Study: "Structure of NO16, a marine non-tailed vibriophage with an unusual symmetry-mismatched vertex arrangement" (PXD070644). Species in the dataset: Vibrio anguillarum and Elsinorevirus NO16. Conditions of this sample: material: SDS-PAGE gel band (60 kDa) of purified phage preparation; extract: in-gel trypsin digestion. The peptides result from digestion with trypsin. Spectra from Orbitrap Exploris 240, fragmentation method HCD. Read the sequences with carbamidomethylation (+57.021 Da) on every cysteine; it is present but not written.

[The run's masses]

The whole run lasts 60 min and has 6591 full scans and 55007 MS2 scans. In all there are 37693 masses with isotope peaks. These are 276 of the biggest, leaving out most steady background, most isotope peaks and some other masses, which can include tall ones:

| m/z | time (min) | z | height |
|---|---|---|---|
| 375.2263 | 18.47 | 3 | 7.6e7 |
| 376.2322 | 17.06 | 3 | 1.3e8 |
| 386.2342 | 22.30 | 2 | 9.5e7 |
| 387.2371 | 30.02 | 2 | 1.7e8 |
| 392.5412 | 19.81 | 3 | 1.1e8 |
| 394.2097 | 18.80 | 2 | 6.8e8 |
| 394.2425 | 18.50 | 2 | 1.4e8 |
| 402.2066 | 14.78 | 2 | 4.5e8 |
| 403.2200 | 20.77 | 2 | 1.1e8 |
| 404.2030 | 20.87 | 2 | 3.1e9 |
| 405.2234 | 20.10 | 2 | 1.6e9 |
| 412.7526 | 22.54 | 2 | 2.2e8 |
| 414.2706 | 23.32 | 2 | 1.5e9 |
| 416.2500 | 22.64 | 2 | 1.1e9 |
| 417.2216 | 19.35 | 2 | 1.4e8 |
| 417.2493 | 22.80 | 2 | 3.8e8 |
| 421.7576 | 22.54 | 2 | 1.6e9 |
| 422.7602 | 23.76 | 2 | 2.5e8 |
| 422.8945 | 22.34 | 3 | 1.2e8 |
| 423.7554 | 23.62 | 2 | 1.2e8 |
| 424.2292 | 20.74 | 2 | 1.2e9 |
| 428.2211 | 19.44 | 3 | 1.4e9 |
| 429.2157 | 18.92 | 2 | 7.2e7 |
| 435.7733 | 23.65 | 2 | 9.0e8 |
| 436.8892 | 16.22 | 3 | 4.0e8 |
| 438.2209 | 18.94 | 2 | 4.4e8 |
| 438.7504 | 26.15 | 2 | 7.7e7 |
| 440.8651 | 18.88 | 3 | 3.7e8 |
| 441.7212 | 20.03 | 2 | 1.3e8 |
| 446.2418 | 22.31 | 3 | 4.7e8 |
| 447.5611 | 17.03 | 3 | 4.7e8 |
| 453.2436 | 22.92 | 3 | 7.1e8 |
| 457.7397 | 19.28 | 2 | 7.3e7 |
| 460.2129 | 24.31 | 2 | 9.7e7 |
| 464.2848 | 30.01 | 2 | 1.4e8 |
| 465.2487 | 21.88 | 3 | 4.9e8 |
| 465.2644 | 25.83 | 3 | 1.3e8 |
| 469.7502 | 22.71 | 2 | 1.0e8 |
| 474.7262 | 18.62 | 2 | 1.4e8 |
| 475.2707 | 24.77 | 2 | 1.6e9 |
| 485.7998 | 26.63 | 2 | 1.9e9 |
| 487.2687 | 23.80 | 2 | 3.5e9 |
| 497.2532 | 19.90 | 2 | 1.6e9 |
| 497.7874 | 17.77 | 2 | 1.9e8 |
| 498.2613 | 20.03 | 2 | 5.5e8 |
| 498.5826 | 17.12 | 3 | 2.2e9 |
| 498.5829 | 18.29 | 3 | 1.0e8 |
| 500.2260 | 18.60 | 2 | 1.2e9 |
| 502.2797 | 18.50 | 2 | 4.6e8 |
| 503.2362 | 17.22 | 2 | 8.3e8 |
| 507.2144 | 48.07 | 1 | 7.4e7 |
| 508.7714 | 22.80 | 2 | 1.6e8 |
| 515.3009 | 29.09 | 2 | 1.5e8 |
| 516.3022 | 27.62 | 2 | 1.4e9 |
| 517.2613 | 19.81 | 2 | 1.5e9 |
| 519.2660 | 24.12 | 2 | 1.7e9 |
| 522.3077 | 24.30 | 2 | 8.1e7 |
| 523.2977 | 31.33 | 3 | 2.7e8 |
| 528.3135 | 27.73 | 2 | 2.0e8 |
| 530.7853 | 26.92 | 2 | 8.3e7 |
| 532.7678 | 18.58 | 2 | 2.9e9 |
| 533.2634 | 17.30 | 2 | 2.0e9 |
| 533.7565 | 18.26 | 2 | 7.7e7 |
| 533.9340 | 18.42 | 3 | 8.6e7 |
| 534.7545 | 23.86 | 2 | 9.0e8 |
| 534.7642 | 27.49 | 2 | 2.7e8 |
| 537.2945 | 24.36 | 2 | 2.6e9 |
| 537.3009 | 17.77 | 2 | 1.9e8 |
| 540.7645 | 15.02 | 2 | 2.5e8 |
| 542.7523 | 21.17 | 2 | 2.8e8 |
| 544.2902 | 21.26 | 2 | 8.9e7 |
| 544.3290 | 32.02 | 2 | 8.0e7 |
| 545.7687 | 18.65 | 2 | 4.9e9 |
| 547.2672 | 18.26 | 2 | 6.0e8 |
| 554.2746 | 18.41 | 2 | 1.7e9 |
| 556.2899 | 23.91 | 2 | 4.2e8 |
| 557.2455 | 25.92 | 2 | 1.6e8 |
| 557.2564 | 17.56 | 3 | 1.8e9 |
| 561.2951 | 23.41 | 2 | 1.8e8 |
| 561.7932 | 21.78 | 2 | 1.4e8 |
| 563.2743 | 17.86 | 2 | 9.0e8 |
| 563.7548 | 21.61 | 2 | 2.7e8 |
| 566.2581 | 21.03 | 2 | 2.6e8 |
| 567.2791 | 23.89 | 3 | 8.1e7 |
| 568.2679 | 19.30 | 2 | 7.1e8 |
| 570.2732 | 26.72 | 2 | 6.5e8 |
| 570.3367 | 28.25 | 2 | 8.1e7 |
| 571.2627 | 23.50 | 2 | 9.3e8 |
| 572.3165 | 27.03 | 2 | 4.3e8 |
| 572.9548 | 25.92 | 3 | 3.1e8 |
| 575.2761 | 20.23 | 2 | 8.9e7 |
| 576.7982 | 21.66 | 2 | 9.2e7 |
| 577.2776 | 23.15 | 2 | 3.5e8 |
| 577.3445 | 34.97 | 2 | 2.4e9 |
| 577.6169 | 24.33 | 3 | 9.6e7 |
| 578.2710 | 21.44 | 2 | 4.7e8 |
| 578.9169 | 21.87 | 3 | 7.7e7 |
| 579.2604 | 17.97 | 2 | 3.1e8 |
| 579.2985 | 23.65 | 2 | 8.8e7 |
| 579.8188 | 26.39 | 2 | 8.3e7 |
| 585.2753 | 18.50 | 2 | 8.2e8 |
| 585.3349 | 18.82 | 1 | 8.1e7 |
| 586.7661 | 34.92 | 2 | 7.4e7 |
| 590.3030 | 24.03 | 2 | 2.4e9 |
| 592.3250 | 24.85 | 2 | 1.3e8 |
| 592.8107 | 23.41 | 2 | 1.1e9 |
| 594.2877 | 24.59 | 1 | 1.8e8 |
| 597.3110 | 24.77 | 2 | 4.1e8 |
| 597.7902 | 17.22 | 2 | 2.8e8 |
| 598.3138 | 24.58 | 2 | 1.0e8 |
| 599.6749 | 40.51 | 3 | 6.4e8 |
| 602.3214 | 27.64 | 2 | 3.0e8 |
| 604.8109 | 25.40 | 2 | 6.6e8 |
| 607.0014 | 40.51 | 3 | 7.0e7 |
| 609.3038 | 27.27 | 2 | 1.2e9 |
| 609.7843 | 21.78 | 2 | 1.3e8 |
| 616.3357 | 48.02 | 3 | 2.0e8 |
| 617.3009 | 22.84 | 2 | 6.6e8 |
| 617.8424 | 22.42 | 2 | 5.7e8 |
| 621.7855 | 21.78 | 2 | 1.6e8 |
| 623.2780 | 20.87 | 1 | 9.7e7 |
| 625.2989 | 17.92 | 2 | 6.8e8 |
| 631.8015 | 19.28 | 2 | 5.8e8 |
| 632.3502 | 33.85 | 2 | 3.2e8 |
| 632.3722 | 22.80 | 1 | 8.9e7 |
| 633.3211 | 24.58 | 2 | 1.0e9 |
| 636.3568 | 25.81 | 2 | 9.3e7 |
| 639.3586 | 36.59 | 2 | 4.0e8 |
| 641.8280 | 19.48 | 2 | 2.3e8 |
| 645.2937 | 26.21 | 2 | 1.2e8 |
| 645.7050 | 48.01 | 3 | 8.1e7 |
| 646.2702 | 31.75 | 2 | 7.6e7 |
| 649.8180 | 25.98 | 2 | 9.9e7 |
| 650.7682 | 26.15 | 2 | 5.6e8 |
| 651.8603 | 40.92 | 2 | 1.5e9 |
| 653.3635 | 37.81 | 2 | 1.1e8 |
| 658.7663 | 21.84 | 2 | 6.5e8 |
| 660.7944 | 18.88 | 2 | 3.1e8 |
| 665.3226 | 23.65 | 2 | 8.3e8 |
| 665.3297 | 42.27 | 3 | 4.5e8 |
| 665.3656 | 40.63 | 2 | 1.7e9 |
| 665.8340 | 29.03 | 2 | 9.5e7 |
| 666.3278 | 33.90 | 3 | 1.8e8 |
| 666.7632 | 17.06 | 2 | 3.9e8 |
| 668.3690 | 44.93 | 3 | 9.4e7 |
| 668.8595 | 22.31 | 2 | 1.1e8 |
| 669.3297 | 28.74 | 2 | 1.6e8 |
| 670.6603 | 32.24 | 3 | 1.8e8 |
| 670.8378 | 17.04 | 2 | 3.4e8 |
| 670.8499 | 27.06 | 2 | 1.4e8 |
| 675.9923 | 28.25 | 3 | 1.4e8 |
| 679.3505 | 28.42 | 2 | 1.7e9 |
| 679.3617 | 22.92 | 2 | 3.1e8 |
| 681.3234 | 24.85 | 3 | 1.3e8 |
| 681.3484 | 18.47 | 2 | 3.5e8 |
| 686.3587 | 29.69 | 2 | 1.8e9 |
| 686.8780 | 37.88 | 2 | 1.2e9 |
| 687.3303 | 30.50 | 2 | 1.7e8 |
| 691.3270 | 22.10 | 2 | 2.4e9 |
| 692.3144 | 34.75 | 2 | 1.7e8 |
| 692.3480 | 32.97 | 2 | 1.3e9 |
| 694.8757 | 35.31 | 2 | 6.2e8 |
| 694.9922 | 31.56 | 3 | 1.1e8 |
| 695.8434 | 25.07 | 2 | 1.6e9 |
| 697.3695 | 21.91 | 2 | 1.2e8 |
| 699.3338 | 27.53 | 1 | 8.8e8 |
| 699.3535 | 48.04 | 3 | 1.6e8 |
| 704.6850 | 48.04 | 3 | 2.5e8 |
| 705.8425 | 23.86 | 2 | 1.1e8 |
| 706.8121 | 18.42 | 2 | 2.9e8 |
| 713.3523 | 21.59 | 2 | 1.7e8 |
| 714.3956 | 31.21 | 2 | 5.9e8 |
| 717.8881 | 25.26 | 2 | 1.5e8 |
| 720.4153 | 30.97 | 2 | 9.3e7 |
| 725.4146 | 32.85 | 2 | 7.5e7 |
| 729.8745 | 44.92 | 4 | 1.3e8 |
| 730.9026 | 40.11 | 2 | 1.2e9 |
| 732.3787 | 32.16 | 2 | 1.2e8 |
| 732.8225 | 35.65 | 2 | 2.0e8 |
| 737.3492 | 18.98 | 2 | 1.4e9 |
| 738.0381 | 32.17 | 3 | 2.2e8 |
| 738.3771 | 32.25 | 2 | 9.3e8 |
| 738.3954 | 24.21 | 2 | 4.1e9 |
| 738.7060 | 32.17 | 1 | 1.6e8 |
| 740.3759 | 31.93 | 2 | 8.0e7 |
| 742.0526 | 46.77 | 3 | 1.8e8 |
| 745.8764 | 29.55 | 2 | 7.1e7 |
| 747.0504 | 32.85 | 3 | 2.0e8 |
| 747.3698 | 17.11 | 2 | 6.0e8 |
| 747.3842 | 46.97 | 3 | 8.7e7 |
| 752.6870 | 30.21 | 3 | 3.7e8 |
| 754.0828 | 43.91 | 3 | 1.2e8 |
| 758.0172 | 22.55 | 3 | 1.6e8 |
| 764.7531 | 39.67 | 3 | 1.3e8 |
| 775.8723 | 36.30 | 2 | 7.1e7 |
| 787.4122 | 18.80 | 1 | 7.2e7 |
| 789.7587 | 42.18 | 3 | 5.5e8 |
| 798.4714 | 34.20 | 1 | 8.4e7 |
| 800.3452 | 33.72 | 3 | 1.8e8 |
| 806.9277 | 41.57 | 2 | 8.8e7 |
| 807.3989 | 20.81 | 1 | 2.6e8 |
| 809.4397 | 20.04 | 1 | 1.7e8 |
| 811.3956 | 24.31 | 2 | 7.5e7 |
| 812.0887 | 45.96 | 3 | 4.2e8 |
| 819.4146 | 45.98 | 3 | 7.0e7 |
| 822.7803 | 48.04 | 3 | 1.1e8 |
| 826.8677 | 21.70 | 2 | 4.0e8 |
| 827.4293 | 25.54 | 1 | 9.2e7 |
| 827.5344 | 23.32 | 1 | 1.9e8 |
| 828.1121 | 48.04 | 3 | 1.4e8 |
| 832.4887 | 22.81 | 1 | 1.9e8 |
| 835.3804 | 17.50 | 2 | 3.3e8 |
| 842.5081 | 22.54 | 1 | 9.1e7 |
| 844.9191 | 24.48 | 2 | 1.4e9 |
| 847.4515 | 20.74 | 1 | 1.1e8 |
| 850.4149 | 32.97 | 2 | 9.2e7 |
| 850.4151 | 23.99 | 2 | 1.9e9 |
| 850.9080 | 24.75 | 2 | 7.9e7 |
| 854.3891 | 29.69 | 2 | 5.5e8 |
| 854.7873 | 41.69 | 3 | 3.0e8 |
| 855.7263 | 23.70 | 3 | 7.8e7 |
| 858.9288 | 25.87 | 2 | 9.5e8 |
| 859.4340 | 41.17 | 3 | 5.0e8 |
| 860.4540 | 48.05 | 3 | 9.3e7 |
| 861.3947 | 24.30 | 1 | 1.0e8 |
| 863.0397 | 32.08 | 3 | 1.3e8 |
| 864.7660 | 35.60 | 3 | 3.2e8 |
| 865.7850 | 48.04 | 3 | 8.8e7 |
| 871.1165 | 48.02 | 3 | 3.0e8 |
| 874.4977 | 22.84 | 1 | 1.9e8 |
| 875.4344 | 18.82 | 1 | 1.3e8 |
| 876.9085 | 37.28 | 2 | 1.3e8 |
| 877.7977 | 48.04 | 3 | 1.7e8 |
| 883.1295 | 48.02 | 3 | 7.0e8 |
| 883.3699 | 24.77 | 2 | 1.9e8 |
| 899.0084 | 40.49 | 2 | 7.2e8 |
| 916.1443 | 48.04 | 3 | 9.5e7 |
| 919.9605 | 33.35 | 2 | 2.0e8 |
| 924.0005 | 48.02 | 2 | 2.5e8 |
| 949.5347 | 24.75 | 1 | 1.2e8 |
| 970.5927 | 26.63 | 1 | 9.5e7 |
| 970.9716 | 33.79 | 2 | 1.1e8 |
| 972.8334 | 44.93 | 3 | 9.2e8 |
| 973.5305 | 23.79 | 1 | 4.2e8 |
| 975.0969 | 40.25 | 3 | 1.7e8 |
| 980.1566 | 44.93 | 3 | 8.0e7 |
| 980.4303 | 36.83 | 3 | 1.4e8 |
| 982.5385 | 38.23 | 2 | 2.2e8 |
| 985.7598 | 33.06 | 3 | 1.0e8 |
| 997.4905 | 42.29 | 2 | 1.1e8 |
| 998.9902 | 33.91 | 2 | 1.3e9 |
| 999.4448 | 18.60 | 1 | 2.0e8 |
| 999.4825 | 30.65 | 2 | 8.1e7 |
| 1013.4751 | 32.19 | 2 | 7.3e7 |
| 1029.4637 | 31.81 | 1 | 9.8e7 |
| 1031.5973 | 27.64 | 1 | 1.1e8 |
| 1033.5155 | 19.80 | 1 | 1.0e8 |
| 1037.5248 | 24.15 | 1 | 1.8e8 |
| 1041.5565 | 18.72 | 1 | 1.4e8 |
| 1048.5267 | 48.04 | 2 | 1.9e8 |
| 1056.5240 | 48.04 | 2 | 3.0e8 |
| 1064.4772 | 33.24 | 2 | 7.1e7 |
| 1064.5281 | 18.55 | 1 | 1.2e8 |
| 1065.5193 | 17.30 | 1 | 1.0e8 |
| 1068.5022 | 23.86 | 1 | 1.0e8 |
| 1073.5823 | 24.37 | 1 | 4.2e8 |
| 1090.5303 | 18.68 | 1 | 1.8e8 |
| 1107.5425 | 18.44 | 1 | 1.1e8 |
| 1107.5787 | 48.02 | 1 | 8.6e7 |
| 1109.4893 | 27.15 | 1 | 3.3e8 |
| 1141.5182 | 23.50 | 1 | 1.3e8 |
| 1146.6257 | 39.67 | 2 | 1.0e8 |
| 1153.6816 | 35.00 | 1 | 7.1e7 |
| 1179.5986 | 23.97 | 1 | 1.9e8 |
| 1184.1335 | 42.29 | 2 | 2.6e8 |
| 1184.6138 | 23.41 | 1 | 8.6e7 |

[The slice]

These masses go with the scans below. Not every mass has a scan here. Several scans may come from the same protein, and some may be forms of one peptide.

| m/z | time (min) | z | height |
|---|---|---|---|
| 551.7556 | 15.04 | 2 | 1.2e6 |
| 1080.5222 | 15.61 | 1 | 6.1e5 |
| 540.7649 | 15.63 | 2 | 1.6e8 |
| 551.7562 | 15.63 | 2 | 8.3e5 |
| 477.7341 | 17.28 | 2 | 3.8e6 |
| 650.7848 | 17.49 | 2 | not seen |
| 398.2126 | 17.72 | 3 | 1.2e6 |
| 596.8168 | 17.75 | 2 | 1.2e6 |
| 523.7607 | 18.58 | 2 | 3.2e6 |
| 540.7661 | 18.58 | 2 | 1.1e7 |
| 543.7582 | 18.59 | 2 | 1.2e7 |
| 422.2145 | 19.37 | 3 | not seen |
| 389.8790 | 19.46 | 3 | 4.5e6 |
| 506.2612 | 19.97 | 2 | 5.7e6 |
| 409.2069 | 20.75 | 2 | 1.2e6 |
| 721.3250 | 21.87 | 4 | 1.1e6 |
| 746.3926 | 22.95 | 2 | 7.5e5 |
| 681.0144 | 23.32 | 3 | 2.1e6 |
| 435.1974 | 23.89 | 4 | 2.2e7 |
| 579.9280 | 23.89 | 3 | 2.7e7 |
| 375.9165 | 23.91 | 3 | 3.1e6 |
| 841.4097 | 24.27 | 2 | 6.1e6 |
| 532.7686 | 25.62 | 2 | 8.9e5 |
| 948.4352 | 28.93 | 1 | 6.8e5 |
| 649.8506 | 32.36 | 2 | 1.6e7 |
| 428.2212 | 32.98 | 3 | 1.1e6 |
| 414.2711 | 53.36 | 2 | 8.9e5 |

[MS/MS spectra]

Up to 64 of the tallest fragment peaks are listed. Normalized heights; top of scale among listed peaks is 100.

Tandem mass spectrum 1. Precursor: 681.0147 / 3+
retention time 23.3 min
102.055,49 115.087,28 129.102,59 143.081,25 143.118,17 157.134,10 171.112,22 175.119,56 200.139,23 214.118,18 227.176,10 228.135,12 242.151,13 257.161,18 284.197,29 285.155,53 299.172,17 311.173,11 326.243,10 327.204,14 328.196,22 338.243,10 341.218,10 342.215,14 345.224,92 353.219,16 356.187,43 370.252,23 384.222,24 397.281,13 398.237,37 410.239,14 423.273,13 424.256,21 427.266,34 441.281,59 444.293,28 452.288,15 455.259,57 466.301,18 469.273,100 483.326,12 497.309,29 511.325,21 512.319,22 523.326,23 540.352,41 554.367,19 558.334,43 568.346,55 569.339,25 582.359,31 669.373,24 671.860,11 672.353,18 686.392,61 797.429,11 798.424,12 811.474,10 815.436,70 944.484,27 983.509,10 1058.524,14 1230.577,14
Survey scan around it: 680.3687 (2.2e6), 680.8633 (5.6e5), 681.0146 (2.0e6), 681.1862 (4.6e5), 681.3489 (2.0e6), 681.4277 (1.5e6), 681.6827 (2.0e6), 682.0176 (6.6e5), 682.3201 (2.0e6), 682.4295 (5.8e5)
Peptide matches:
1. AAAKVAGLEGDNEEQNVGIR [99%]
Fragment ions: 102.055 is imm(E); 115.087 is a2+; 143.081 is b2+; 143.118 is VA-CO internal; 171.112 is VA internal; 175.119 is y1+; 200.139 is AK internal; 214.118 is b3+; 228.135 is VAG internal; 242.151 is AGL internal; 328.196 is y3-NH3+; 341.218 is VAGL internal; 342.215 is b4+; 345.224 is y3+; 384.222 is NVGI internal; 423.273 is b5-H2O+; 424.256 is b5-NH3+; 427.266 is y4-NH3+; 441.281 is b5+; 444.293 is y4+; 512.319 is b6+; 558.334 is y5+; 569.339 is b7+; 669.373 is y6-NH3+; 686.392 is y6+; 797.429 is y7-H2O+; 811.474 is b9+; 815.436 is y7+; 944.484 is y8+; 983.509 is b11+; 1058.524 is y9+; 1230.577 is y11+

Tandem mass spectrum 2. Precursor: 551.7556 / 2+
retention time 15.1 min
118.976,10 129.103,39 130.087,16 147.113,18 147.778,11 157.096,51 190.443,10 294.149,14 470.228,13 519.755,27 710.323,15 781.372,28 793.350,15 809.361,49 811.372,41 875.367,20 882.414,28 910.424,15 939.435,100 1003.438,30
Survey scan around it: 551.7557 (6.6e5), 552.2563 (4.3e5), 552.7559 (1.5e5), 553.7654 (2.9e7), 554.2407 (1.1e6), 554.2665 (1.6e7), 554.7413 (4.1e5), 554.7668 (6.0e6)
Peptide matches:
1. VGATTEVEM(ox)K and a sodium ion in place of a proton (+21.982 Da), position not fixed by the fragments [90%]
Fragment ions: 129.103 is a2+; 130.087 is y1-NH3+; 147.113 is y1+; 157.096 is b2+; 294.149 is y2+; 519.755 is prec-CH4SO++; 781.372 is a8+; 809.361 is b8+; 875.367 is y7+; 882.414 is y8-CH4SO+; 939.435 is y9-CH4SO+; 1003.438 is y9+

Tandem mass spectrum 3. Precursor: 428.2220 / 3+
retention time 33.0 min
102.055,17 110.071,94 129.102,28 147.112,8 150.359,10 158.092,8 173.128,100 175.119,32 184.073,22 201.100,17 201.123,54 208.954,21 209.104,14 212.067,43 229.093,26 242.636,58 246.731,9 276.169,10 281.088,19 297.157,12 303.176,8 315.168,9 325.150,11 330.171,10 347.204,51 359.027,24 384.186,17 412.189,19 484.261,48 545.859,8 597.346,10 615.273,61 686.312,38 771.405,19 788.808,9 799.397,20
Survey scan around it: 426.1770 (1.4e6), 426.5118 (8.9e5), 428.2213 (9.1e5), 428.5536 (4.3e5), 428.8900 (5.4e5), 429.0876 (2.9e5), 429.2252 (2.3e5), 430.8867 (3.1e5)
Peptide matches:
1. DRVEDALHATR [99%]
Fragment ions: 102.055 is imm(E); 110.071 is imm(H); 158.092 is y1-NH3+; 175.119 is y1+; 209.104 is HA internal; 242.636 is y4++; 276.169 is y2+; 347.204 is y3+; 484.261 is y4+; 597.346 is y5+; 615.273 is b5+; 686.312 is b6+; 771.405 is a7+; 799.397 is b7+

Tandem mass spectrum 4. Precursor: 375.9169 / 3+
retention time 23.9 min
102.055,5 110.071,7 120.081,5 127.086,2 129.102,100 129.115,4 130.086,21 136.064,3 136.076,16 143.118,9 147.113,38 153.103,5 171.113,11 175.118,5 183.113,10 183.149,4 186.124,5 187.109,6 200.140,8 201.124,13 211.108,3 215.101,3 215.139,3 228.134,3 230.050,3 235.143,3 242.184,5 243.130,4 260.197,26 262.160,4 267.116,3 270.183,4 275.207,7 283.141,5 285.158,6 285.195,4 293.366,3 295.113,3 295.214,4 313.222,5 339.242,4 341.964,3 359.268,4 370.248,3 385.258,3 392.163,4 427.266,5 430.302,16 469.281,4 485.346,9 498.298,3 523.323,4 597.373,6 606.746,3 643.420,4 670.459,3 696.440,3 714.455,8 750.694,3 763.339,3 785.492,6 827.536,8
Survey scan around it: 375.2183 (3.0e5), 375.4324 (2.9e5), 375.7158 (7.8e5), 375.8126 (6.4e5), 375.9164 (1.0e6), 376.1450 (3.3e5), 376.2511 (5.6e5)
Peptide matches:
1. VAKLAGGVAVIK [99%]
Fragment ions: 129.102 is y1-H2O+; 130.086 is y1-NH3+; 143.118 is a2+; 147.113 is y1+; 153.103 is b2-H2O+; 171.113 is b2+; 228.134 is GVA internal; 260.197 is y2+; 270.183 is VAV internal; 285.158 is AGGV internal; 313.222 is AKL internal; 359.268 is y3+; 370.248 is KLAG internal; 430.302 is y4+; 523.323 is b6-NH3+; 597.373 is b7+; 643.420 is y7+; 696.440 is b8+; 714.455 is y8+; 827.536 is y9+

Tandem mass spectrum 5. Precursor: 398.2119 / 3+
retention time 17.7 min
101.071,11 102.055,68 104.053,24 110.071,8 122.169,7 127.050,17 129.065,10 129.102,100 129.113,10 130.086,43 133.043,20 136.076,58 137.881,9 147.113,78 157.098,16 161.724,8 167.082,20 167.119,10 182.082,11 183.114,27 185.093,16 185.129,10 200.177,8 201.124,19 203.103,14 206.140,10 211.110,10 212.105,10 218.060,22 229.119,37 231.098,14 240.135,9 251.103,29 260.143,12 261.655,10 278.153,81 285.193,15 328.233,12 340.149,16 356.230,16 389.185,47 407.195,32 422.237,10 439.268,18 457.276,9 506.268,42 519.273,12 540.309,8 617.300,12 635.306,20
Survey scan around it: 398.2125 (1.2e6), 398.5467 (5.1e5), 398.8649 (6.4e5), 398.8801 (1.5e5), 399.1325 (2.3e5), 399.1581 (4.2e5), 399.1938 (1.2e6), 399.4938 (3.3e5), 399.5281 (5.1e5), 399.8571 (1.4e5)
Peptide matches:
1. KVGATTEVEMK [99%]
Fragment ions: 102.055 is imm(E); 104.053 is imm(M); 129.102 is y1-H2O+; 130.086 is y1-NH3+; 147.113 is y1+; 200.177 is a2+; 260.143 is y2-H2O+; 278.153 is y2+; 285.193 is b3+; 328.233 is a4+; 356.230 is b4+; 389.185 is y3-H2O+; 407.195 is y3+; 439.268 is b5-H2O+; 457.276 is b5+; 506.268 is y4+; 540.309 is b6-H2O+; 617.300 is y5-H2O+; 635.306 is y5+

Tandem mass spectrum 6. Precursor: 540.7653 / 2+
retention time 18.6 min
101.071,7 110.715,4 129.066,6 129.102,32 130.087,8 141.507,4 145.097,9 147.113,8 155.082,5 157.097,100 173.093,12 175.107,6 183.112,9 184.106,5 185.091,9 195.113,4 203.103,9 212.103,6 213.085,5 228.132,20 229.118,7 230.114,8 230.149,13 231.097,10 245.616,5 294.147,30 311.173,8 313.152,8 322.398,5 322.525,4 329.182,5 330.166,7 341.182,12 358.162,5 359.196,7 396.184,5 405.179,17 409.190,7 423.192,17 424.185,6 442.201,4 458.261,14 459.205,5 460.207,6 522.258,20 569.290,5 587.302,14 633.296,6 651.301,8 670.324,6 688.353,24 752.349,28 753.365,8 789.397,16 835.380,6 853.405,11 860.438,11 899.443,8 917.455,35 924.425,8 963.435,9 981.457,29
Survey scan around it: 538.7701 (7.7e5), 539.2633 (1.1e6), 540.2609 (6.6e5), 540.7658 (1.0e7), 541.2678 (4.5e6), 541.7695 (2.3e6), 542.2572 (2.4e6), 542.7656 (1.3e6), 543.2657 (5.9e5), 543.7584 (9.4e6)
Against scan 2, this peptide measures about 21.98 Da lighter. The peaks in common include that scan's b2+, y1+ and y2+. Moved by the same mass: that scan's y7+ to 853.405, y9+ to 981.457.
Peptide matches:
1. VGATTEVEM(ox)K [99%]
Fragment ions: 101.071 is GA-CO internal; 129.066 is GA internal; 129.102 is a2+; 130.087 is y1-NH3+; 145.097 is AT-CO internal; 147.113 is y1+; 155.082 is AT-H2O internal; 157.097 is b2+; 173.093 is AT internal; 175.107 is TT-CO internal; 185.091 is TT-H2O internal; 203.103 is TT internal; 212.103 is GAT-H2O internal; 213.085 is TE-H2O internal; 228.132 is b3+; 229.118 is EV internal; 230.114 is GAT internal; 230.149 is y2-CH4SO+; 231.097 is TE internal; 294.147 is y2+; 311.173 is b4-H2O+; 329.182 is b4+; 330.166 is TEV internal; 358.162 is EVE internal; 405.179 is y3-H2O+; 423.192 is y3+; 458.261 is y4-CH4SO+; 459.205 is TEVE internal; 522.258 is y4+; 587.302 is y5-CH4SO+; 633.296 is y5-H2O+; 651.301 is y5+; 688.353 is y6-CH4SO+; 752.349 is y6+; 789.397 is y7-CH4SO+; 835.380 is y7-H2O+; 853.405 is y7+; 860.438 is y8-CH4SO+; 917.455 is y9-CH4SO+; 924.425 is y8+; 963.435 is y9-H2O+; 981.457 is y9+

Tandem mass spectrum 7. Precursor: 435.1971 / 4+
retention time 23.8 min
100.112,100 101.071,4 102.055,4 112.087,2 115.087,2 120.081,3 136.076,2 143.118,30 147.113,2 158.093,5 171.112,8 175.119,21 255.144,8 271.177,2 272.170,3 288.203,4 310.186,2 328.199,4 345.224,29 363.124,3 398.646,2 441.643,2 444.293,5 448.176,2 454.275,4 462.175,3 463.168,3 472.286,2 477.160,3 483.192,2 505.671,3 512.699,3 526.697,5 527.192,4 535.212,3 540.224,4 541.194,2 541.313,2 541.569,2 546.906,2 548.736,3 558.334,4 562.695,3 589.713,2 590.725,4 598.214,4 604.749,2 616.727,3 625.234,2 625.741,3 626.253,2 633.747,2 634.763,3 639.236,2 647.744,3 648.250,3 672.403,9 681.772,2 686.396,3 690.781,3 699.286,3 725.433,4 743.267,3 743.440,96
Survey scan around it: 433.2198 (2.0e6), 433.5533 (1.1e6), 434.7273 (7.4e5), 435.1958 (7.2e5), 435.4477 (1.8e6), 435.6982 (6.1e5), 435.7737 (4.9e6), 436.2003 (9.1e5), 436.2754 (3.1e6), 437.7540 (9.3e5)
Compared with scan 1, this peptide measures about 303.26 Da lighter. Shared peaks include scan 1's y1+, y3+, y4+, y5+ and y6+.
Peptide matches:
1. VAGLEGDNEEQNVGIR with a calcium ion in place of two protons (+37.947 Da) (unlocalised) [90%]
Fragment ions: 101.071 is imm(Q); 102.055 is imm(E); 112.087 is imm(R-NH3); 143.118 is a2+; 158.093 is y1-NH3+; 171.112 is b2+; 175.119 is y1+; 271.177 is y2-NH3+; 288.203 is y2+; 328.199 is y3-NH3+; 345.224 is y3+; 444.293 is y4+; 540.224 is y9-NH3++; 541.313 is y5-NH3+; 548.736 is y9++; 558.334 is y5+; 626.253 is y11-NH3++; 634.763 is y11++; 686.396 is y6+; 699.286 is y12++

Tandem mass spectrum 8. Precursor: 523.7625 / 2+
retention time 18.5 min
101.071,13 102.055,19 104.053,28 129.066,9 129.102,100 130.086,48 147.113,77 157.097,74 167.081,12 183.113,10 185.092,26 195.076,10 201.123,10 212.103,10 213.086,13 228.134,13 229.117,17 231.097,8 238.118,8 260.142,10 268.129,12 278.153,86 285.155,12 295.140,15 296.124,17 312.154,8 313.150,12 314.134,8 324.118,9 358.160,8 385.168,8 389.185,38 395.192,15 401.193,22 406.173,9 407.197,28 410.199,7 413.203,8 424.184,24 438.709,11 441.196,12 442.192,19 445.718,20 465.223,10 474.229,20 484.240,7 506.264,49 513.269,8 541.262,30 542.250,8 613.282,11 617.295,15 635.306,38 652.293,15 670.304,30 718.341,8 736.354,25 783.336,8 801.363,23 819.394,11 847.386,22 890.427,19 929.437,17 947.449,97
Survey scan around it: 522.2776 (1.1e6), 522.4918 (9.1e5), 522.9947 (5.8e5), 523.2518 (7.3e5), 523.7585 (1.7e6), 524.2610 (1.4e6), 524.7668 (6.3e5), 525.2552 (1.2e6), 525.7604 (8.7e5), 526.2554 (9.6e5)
Compared with scan 6, this peptide measures about 34.01 Da lighter. The peaks in common include scan 6's b2+, b3+ and y1+. Moved by the same mass: that scan's y7+ to 819.394, y8+ to 890.427, y9+ to 947.449.
Peptide matches:
1. VGAT(-h2o)TEVEMK [80%]
2. VGATT(-h2o)EVEMK [10%]
Fragment ions for the first candidate: 101.071 is GA-CO internal; 102.055 is imm(E); 104.053 is imm(M); 129.066 is GA internal; 129.102 is a2+; 130.086 is y1-NH3+; 147.113 is y1+; 157.097 is b2+; 167.081 is T(-h2o)T-H2O internal; 185.092 is T(-h2o)T internal; 201.123 is EV-CO internal; 212.103 is GAT(-h2o) internal; 213.086 is TE-H2O internal; 228.134 is b3+; 229.117 is EV internal; 231.097 is TE internal; 260.142 is y2-H2O+; 278.153 is y2+; 296.124 is T(-h2o)TE-H2O internal; 313.150 is GAT(-h2o)T internal; 314.134 is T(-h2o)TE internal; 358.160 is EVE internal; 385.168 is AT(-h2o)TE internal; 389.185 is y3-H2O+; 401.193 is y7-H2O++; 407.197 is y3+; 410.199 is y7++; 413.203 is T(-h2o)TEV internal; 445.718 is y8++; 465.223 is y9-H2O++; 474.229 is y9++; 506.264 is y4+; 513.269 is a6+; 541.262 is b6+; 617.295 is y5-H2O+; 635.306 is y5+; 718.341 is y6-H2O+; 736.354 is y6+; 819.394 is y7+; 890.427 is y8+; 929.437 is y9-H2O+; 947.449 is y9+

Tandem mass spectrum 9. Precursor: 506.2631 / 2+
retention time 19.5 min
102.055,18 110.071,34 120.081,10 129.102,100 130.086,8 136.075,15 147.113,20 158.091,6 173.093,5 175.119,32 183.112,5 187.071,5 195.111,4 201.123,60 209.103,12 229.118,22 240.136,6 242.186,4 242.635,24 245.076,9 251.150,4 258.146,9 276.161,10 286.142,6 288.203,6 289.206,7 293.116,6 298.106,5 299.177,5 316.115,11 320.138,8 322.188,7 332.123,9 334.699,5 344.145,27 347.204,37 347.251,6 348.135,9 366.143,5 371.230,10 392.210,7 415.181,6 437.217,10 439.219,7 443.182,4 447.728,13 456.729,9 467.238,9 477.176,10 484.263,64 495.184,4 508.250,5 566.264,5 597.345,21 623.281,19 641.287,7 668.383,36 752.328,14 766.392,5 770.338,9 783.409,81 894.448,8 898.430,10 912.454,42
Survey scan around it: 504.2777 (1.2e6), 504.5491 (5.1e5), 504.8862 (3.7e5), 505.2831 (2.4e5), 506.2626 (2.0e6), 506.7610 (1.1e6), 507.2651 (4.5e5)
Relative to scan 3, this peptide measures about 271.13 Da lighter. Recurring here: that scan's y1+, y3+, y4+, y4++ and y5+. Moved by the same mass: scan 3's b5+ to 344.145 (b3+ here), b6+ to 415.181 (b4+ here).
Peptide matches:
1. VEDALHATR [99%]
Fragment ions: 102.055 is imm(E); 110.071 is imm(H); 158.091 is y1-NH3+; 173.093 is AT internal; 175.119 is y1+; 187.071 is DA internal; 201.123 is a2+; 209.103 is HA internal; 229.118 is b2+; 242.635 is y4++; 245.076 is ED internal; 251.150 is LH internal; 298.106 is EDA-H2O internal; 299.177 is y5++; 316.115 is EDA internal; 322.188 is ALH internal; 334.699 is y6++; 344.145 is b3+; 347.204 is y3+; 392.210 is y7++; 415.181 is b4+; 437.217 is DALH internal; 447.728 is y8-H2O++; 456.729 is y8++; 467.238 is y4-NH3+; 484.263 is y4+; 597.345 is y5+; 668.383 is y6+; 783.409 is y7+; 894.448 is y8-H2O+; 912.454 is y8+

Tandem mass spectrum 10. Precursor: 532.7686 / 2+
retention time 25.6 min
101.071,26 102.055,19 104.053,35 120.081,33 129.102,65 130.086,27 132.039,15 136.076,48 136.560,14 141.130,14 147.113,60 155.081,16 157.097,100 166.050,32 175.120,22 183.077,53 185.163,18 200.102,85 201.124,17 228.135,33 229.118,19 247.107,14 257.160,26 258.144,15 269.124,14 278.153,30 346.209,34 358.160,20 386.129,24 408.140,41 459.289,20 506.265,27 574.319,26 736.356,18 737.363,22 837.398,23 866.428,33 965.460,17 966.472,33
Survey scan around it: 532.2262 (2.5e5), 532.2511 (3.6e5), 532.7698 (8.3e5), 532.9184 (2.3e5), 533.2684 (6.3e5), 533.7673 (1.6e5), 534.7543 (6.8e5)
Compared with scan 6, the neutral mass is about 15.99 Da lighter. Recurring here: that scan's b2+, b3+ and y1+. Moved by the same mass: scan 6's y2+ to 278.153, y4+ to 506.265, y6+ to 736.356, y7+ to 837.398, y9+ to 965.460.
Peptide matches:
1. VGATTEVEMK [99%]
Fragment ions: 102.055 is imm(E); 104.053 is imm(M); 129.102 is a2+; 130.086 is y1-NH3+; 147.113 is y1+; 157.097 is b2+; 228.135 is b3+; 278.153 is y2+; 358.160 is EVE internal; 506.265 is y4+; 736.356 is y6+; 837.398 is y7+; 965.460 is y9+

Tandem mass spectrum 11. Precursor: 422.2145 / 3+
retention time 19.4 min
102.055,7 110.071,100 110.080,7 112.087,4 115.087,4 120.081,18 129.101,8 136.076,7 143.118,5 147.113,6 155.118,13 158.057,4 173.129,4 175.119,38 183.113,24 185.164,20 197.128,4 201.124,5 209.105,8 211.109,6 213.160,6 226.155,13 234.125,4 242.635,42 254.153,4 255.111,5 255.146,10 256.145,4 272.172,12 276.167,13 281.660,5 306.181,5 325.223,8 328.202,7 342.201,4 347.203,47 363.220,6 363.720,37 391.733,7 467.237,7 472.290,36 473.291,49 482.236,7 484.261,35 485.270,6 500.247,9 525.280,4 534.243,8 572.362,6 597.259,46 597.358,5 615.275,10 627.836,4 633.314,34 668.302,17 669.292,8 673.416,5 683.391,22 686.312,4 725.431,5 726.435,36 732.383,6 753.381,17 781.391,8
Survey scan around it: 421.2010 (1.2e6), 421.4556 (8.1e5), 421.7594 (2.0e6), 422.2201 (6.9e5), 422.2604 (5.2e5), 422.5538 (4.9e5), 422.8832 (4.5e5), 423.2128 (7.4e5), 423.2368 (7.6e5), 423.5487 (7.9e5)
Against scan 3, this peptide measures about 18.02 Da lighter. The peaks in common include scan 3's y1+, y2+, y3+, y4+, y4++ and y5+. Shifted by that mass: that scan's b5+ to 597.259, b6+ to 668.302, b7+ to 781.391.
Peptide matches:
1. DRVED(-h2o)ALHATR [70%]
2. DRVE(-h2o)DALHATR [15%]
Fragment ions for the first candidate: 102.055 is imm(E); 110.071 is imm(H); 112.087 is imm(R-NH3); 175.119 is y1+; 209.105 is HA internal; 234.125 is y4-NH3++; 242.635 is y4++; 255.111 is b2-NH3+; 276.167 is y2+; 347.203 is y3+; 467.237 is y4-NH3+; 482.236 is b4-H2O+; 484.261 is y4+; 500.247 is b4+; 597.259 is b5+; 597.358 is y5+; 668.302 is b6+; 781.391 is b7+

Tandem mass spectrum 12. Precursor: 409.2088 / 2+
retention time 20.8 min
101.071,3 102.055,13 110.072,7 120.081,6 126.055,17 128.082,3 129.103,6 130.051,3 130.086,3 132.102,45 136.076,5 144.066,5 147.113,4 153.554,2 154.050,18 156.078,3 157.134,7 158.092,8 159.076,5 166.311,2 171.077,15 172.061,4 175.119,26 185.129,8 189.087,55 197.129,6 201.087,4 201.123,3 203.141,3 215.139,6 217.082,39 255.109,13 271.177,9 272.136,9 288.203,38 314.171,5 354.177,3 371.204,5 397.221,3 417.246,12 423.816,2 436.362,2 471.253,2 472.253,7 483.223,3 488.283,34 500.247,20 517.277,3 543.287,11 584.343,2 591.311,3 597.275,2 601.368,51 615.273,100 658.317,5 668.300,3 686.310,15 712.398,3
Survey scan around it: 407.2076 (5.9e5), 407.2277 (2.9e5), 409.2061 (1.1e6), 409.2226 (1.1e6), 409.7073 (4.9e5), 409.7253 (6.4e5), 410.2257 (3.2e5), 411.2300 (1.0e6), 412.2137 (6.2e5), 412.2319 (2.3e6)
Against scan 3, the neutral mass is about 465.24 Da lighter. Recurring here: that scan's b5+ and b6+. Moved by the same mass: that scan's y5+ to 132.102 (y1+ here).
Peptide matches:
1. DRVEDAL [90%]
Fragment ions: 102.055 is imm(E); 132.102 is y1+; 185.129 is y2-H2O+; 203.141 is y2+; 255.109 is b2-NH3+; 272.136 is b2+; 354.177 is b3-NH3+; 371.204 is b3+; 472.253 is a4+; 483.223 is b4-NH3+; 500.247 is b4+; 615.273 is b5+; 658.317 is a6+; 668.300 is b6-H2O+; 686.310 is b6+

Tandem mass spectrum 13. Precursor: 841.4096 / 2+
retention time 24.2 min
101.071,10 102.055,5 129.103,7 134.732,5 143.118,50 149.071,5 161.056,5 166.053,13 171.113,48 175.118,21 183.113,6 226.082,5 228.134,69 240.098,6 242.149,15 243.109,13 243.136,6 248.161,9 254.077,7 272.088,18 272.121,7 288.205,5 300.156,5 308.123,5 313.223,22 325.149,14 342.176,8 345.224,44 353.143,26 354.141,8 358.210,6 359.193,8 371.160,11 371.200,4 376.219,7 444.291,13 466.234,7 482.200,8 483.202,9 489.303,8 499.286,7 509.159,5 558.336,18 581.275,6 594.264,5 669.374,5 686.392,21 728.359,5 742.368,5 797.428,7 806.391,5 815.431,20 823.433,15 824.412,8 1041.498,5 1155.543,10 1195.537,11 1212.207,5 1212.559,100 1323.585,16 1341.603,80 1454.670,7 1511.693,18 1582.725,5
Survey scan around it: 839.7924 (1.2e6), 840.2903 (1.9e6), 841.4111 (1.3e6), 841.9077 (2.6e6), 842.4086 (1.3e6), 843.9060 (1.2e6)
Relative to scan 7, this peptide measures about 55.95 Da lighter. Shared peaks include that scan's b2+, y1+, y2+, y3+, y4+, y5+ and y6+.
Peptide matches:
1. VAGLEGD(-h2o)NEEQNVGIR [80%]
2. VAGLEGDNE(-h2o)EQNVGIR [5%]
Fragment ions for the first candidate: 101.071 is imm(Q); 102.055 is imm(E); 143.118 is a2+; 171.113 is b2+; 175.118 is y1+; 228.134 is b3+; 242.149 is AGL internal; 243.109 is QN internal; 243.136 is LE internal; 288.205 is y2+; 300.156 is GLE internal; 342.176 is QNV internal; 345.224 is y3+; 444.291 is y4+; 558.336 is y5+; 669.374 is y6-NH3+; 686.392 is y6+; 797.428 is y7-H2O+; 815.431 is y7+; 1041.498 is y9-NH3+; 1155.543 is y10+; 1195.537 is y11-NH3+; 1212.559 is y11+; 1323.585 is y12-H2O+; 1341.603 is y12+; 1454.670 is y13+; 1511.693 is y14+; 1582.725 is y15+

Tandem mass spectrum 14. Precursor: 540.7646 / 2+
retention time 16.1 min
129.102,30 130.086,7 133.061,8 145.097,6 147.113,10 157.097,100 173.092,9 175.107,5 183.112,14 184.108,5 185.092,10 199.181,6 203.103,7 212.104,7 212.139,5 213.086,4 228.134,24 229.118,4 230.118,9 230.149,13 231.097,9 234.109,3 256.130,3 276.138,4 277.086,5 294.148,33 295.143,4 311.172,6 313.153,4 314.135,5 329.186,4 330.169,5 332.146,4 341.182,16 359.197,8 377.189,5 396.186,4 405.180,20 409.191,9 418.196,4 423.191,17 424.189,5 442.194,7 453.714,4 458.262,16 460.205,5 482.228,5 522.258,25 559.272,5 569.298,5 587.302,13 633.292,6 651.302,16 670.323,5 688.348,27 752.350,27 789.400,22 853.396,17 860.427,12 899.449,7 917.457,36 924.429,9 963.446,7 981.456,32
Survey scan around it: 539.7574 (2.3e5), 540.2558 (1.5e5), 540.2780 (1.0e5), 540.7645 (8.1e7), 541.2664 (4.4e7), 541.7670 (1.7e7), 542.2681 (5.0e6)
The same precursor as scan 6, but 3 min earlier. Shared peaks include that scan's y2+, y3+, y4+, y5+, y6+, y7+, y8+ and y9+.
Peptide matches:
1. VGATTEVEM(ox)K [99%]
Fragment ions: 129.102 is a2+; 130.086 is y1-NH3+; 145.097 is AT-CO internal; 147.113 is y1+; 157.097 is b2+; 173.092 is AT internal; 175.107 is TT-CO internal; 185.092 is TT-H2O internal; 203.103 is TT internal; 213.086 is TE-H2O internal; 228.134 is b3+; 229.118 is EV internal; 230.149 is y2-CH4SO+; 231.097 is TE internal; 276.138 is y2-H2O+; 277.086 is EM(ox) internal; 294.148 is y2+; 311.172 is b4-H2O+; 314.135 is TTE-H2O internal; 329.186 is b4+; 330.169 is TEV internal; 332.146 is TTE internal; 405.180 is y3-H2O+; 418.196 is y7-H2O++; 423.191 is y3+; 453.714 is y8-H2O++; 458.262 is y4-CH4SO+; 482.228 is y9-H2O++; 522.258 is y4+; 559.272 is b6+; 587.302 is y5-CH4SO+; 633.292 is y5-H2O+; 651.302 is y5+; 688.348 is y6-CH4SO+; 752.350 is y6+; 789.400 is y7-CH4SO+; 853.396 is y7+; 917.457 is y9-CH4SO+; 924.429 is y8+; 963.446 is y9-H2O+; 981.456 is y9+

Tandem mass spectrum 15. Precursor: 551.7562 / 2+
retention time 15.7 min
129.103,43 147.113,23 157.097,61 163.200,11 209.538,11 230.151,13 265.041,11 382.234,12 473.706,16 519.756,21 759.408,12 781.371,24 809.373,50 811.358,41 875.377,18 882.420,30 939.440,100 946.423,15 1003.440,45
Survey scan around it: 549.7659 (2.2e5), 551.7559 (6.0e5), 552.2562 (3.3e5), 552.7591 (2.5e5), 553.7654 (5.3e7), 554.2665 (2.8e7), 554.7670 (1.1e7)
Same precursor as scan 2. The peaks in common include that scan's b2+, b8+, y1+, y7+ and y9+.
Peptide matches:
1. VGATTEVEM(ox)K, carrying a sodium ion in place of a proton (+21.982 Da) at an undetermined site [90%]
Fragment ions: 129.103 is a2+; 147.113 is y1+; 157.097 is b2+; 230.151 is y2-CH4SO+; 473.706 is y8++; 519.756 is prec-CH4SO++; 781.371 is a8+; 809.373 is b8+; 875.377 is y7+; 882.420 is y8-CH4SO+; 939.440 is y9-CH4SO+; 946.423 is y8+; 1003.440 is y9+

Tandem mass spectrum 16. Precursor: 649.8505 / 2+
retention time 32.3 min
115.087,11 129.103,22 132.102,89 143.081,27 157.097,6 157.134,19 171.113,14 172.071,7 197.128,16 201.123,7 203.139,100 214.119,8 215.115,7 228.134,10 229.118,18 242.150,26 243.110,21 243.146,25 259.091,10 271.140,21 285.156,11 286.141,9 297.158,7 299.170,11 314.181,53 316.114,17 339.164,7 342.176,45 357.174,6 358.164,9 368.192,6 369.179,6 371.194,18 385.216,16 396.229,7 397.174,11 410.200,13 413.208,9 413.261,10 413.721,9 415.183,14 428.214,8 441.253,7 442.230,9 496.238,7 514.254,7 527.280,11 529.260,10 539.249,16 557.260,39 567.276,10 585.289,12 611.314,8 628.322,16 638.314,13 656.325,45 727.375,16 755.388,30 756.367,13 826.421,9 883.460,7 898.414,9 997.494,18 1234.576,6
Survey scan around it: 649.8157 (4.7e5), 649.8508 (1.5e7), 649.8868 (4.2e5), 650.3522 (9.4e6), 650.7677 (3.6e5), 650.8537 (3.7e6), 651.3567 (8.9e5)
Peptide matches:
1. AAVEEGVVAGGGVAL [95%]
Fragment ions: 115.087 is a2+; 129.103 is GV-CO internal; 132.102 is y1+; 143.081 is b2+; 157.097 is GV internal; 171.113 is AV internal; 172.071 is GGG internal; 201.123 is VE-CO internal; 203.139 is y2+; 214.119 is GGV internal; 228.134 is VAG internal; 229.118 is VE internal; 242.150 is b3+; 243.110 is AGGG internal; 259.091 is EE internal; 271.140 is GGGV internal; 285.156 is VAGG internal; 286.141 is EGV internal; 316.114 is EEG internal; 371.194 is b4+; 415.183 is VEEG internal; 529.260 is a6+; 539.249 is b6-H2O+; 557.260 is b6+; 638.314 is b7-H2O+; 656.325 is b7+; 755.388 is b8+; 997.494 is b12+

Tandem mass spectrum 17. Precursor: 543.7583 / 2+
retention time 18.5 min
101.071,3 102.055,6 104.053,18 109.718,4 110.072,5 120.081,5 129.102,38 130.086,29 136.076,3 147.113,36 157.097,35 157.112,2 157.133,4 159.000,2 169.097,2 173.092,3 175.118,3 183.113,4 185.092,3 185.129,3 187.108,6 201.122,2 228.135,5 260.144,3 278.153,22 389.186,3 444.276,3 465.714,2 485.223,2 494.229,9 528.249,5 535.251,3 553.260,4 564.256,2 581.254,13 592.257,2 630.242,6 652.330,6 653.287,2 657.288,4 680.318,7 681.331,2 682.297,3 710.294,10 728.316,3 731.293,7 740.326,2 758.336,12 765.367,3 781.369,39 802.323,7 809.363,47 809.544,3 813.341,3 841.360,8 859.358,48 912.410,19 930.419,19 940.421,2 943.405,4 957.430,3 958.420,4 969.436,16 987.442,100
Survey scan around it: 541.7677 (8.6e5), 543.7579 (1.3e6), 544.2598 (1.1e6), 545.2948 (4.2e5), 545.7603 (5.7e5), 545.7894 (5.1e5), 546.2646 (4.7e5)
Against scan 2, this peptide measures about 15.99 Da lighter. Shared peaks include scan 2's b2+, b8+ and y1+. Moved by the same mass: that scan's y2+ to 278.153, y9+ to 987.442.
Peptide matches:
1. VGATTEVEMK plus a sodium ion in place of a proton (+21.982 Da), site not determined [90%]
Fragment ions: 102.055 is imm(E); 104.053 is imm(M); 129.102 is a2+; 130.086 is y1-NH3+; 147.113 is y1+; 157.097 is b2+; 173.092 is AT internal; 228.135 is b3+; 260.144 is y2-H2O+; 278.153 is y2+; 389.186 is y3-H2O+; 465.714 is y8++; 485.223 is y9-H2O++; 494.229 is y9++; 553.260 is a6+; 581.254 is b6+; 652.330 is a7+; 657.288 is y5+; 680.318 is b7+; 740.326 is y6-H2O+; 758.336 is y6+; 781.369 is a8+; 809.363 is b8+; 912.410 is y8-H2O+; 930.419 is y8+; 969.436 is y9-H2O+; 987.442 is y9+

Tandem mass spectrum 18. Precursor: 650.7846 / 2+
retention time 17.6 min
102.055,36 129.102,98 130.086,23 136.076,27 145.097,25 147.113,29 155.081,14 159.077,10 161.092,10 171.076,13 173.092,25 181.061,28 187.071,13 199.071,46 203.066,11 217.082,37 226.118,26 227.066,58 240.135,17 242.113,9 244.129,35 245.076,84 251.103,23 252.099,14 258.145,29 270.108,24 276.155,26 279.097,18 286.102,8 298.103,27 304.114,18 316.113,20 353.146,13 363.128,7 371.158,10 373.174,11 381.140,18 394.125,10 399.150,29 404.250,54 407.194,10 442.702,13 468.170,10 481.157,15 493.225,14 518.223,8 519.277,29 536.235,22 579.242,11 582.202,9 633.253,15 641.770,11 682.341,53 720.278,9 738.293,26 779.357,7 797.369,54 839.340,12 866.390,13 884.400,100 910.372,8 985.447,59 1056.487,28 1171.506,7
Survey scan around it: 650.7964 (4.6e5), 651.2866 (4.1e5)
Peptide matches:
1. EDATSDYDKEK [90%]
Fragment ions: 102.055 is a1+; 129.102 is y1-H2O+; 130.086 is y1-NH3+; 136.076 is imm(Y); 145.097 is AT-CO internal; 147.113 is y1+; 155.081 is AT-H2O internal; 159.077 is DA-CO internal; 173.092 is AT internal; 187.071 is DA internal; 203.066 is SD internal; 217.082 is a2+; 227.066 is b2-H2O+; 244.129 is DK internal; 245.076 is b2+; 251.103 is DY-CO internal; 258.145 is y2-H2O+; 276.155 is y2+; 279.097 is DY internal; 286.102 is TSD-H2O internal; 298.103 is b3-H2O+; 304.114 is TSD internal; 316.113 is b3+; 373.174 is DKE internal; 394.125 is DYD internal; 399.150 is b4-H2O+; 404.250 is y3+; 407.194 is YDK internal; 442.702 is y7++; 481.157 is SDYD internal; 493.225 is y8++; 519.277 is y4+; 536.235 is YDKE internal; 641.770 is prec-H2O++; 682.341 is y5+; 779.357 is y6-H2O+; 797.369 is y6+; 866.390 is y7-H2O+; 884.400 is y7+; 985.447 is y8+; 1056.487 is y9+; 1171.506 is y10+

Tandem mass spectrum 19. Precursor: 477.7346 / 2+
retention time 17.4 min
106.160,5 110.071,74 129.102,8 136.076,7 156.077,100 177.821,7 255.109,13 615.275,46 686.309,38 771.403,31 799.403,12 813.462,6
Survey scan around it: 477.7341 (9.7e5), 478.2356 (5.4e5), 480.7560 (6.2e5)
Relative to scan 3, the neutral mass is about 328.19 Da lighter. Shared peaks include scan 3's b5+, b6+ and b7+. Moved by the same mass: scan 3's y4+ to 156.077 (y1+ here).
Peptide matches:
1. DRVEDALH [80%]
Fragment ions: 110.071 is imm(H); 156.077 is y1+; 255.109 is b2-NH3+; 615.275 is b5+; 686.309 is b6+; 771.403 is a7+; 799.403 is b7+

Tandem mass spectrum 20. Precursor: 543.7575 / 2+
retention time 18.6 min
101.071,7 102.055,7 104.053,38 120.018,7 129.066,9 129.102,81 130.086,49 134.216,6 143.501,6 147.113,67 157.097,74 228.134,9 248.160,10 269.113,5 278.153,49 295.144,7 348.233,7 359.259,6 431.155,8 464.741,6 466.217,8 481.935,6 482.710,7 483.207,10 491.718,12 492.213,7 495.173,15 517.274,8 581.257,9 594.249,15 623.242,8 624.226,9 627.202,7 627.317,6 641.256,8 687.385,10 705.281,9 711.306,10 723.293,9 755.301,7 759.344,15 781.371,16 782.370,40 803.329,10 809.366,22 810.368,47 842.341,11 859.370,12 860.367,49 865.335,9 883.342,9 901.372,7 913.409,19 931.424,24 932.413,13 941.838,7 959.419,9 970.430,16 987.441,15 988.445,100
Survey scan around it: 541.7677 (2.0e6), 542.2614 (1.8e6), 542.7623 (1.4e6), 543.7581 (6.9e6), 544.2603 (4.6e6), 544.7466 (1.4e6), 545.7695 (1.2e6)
The same precursor as scan 17 and at about the same time. The peaks in common include that scan's b2+, b3+, b6+, b8+, y1+, y2+ and y9+.
Peptide matches:
1. VGATTEVEMK with a sodium ion in place of a proton (+21.982 Da); the site is not settled [90%]
Fragment ions: 101.071 is GA-CO internal; 102.055 is imm(E); 104.053 is imm(M); 129.066 is GA internal; 129.102 is a2+; 130.086 is y1-NH3+; 147.113 is y1+; 157.097 is b2+; 228.134 is b3+; 278.153 is y2+; 581.257 is b6+; 781.371 is a8+; 809.366 is b8+; 987.441 is y9+

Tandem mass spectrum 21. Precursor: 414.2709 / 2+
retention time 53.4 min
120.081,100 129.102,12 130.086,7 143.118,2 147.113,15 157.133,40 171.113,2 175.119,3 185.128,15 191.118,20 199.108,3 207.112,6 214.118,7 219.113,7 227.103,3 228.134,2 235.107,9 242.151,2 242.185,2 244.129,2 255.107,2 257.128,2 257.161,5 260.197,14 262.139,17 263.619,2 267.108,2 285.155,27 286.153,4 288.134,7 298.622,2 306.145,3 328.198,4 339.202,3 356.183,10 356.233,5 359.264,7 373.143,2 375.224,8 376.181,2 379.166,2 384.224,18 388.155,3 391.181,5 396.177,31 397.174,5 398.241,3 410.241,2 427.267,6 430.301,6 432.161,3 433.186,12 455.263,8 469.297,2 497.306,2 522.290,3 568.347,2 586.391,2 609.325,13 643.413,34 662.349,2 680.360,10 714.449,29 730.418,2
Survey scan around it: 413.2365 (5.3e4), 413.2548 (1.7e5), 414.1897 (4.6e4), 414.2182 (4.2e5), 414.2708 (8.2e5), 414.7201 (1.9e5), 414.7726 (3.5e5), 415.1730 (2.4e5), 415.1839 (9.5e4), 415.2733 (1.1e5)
Compared with scan 4, the neutral mass is about 298.20 Da lighter. Shared peaks include scan 4's y1+, y2+, y3+, y4+, y7+ and y8+. Shifted by that mass: that scan's b8+ to 398.241 (b5+ here).
Peptide matches:
1. LAGGVAVIK [99%]
Fragment ions: 129.102 is y1-H2O+; 130.086 is y1-NH3+; 147.113 is y1+; 157.133 is a2+; 185.128 is b2+; 214.118 is GGV internal; 228.134 is GVA internal; 242.151 is b3+; 242.185 is y2-H2O+; 260.197 is y2+; 285.155 is AGGV internal; 359.264 is y3+; 398.241 is b5+; 430.301 is y4+; 568.347 is b7+; 586.391 is y6+; 643.413 is y7+; 714.449 is y8+

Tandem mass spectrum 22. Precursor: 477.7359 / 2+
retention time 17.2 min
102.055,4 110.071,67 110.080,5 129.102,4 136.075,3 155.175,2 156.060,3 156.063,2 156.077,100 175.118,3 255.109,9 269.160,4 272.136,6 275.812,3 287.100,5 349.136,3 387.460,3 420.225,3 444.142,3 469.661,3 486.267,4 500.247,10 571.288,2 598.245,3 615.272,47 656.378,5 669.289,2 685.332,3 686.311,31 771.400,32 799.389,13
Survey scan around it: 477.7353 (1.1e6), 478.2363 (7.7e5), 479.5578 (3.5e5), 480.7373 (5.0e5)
Compared with scan 12, this peptide measures about 137.05 Da heavier. Shared peaks include that scan's b2+, b4+, b5+ and b6+. Shifted by that mass: that scan's y1+ to 269.160 (y2+ here).
Peptide matches:
1. DRVEDALH [99%]
Fragment ions: 102.055 is imm(E); 110.071 is imm(H); 156.077 is y1+; 255.109 is b2-NH3+; 269.160 is y2+; 272.136 is b2+; 420.225 is y7++; 500.247 is b4+; 598.245 is b5-NH3+; 615.272 is b5+; 669.289 is b6-NH3+; 686.311 is b6+; 771.400 is a7+; 799.389 is b7+

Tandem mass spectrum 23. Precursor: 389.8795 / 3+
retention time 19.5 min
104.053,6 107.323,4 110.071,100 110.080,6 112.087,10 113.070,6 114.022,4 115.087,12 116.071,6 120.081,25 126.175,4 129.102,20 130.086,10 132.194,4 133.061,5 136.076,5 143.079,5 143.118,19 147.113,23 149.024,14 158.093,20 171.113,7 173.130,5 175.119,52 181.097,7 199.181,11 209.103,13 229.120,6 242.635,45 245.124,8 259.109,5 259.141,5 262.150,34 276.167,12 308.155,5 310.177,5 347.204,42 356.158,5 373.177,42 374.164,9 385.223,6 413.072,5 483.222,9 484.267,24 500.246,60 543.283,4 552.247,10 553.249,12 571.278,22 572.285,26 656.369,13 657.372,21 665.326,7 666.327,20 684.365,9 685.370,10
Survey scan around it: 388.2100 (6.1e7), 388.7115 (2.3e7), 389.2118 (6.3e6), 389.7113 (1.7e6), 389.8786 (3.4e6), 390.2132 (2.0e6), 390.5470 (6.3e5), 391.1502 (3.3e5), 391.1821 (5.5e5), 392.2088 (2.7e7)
Against scan 3, the neutral mass is about 115.03 Da lighter. Recurring here: scan 3's y1+, y2+, y3+, y4+ and y4++. Shifted by that mass: scan 3's b5+ to 500.246 (b4+ here), b6+ to 571.278 (b5+ here), b7+ to 684.365 (b6+ here).
Peptide matches:
1. RVEDALHATR [99%]
Fragment ions: 110.071 is imm(H); 112.087 is imm(R-NH3); 120.081 is b2-NH3++; 158.093 is y1-NH3+; 175.119 is y1+; 209.103 is HA internal; 229.120 is VE internal; 242.635 is y4++; 259.141 is y2-NH3+; 276.167 is y2+; 347.204 is y3+; 385.223 is b3+; 483.222 is b4-NH3+; 484.267 is y4+; 500.246 is b4+; 571.278 is b5+; 656.369 is a6+; 684.365 is b6+

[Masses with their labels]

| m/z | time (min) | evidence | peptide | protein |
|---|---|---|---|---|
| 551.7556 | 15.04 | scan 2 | VGATTEVEM(ox)K, carrying a sodium ion in place of a proton (+21.982 Da) at an undetermined site | groL |
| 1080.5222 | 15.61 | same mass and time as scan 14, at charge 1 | VGATTEVEM(ox)K | groL |
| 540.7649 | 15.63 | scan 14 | VGATTEVEM(ox)K | groL |
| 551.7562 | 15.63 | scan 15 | VGATTEVEM(ox)K + a sodium ion in place of a proton (+21.982 Da) (site open) | groL |
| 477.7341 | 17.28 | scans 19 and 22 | DRVEDALH | groL |
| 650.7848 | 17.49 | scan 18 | EDATSDYDKEK | groL |
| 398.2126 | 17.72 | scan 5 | KVGATTEVEMK | groL |
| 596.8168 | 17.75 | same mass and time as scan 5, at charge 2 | KVGATTEVEMK | groL |
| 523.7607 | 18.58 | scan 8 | VGAT(-h2o)TEVEMK (site uncertain) | groL |
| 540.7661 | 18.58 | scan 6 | VGATTEVEM(ox)K | groL |
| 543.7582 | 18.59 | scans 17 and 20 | VGATTEVEMK, carrying a sodium ion in place of a proton (+21.982 Da) at an undetermined site | groL |
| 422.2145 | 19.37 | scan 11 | DRVED(-h2o)ALHATR (site uncertain) | groL |
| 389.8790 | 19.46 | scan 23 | RVEDALHATR | groL |
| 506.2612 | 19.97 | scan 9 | VEDALHATR | groL |
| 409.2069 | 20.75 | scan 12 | DRVEDAL | groL |
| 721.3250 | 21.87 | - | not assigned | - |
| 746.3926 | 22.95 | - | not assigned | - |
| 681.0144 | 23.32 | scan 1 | AAAKVAGLEGDNEEQNVGIR | groL |
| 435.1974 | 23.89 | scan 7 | VAGLEGDNEEQNVGIR plus a calcium ion in place of two protons (+37.947 Da), site not determined | groL |
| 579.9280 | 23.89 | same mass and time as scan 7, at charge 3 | VAGLEGDNEEQNVGIR with a calcium ion in place of two protons (+37.947 Da); the site is not settled | groL |
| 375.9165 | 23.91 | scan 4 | VAKLAGGVAVIK | groL |
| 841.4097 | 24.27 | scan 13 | VAGLEGD(-h2o)NEEQNVGIR (site uncertain) | groL |
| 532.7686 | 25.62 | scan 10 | VGATTEVEMK | groL |
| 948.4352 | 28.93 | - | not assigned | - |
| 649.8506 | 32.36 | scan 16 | AAVEEGVVAGGGVAL | groL |
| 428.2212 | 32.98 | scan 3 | DRVEDALHATR | groL |
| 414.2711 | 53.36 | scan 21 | LAGGVAVIK | groL |

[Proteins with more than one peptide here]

- Scans 1, 2, 3, 4, 5, 6, 7, 8, 9, 10, 11, 12, 13, 14, 15, 16, 17, 18, 20, 21, 22 and 23: 13 peptides of Chaperonin GroEL (groL, A0ABD4KMS5). These scans cover residues 354-364, 369-390, 394-419 and 422-441 of its 544 residues. Scan 19 may belong here too.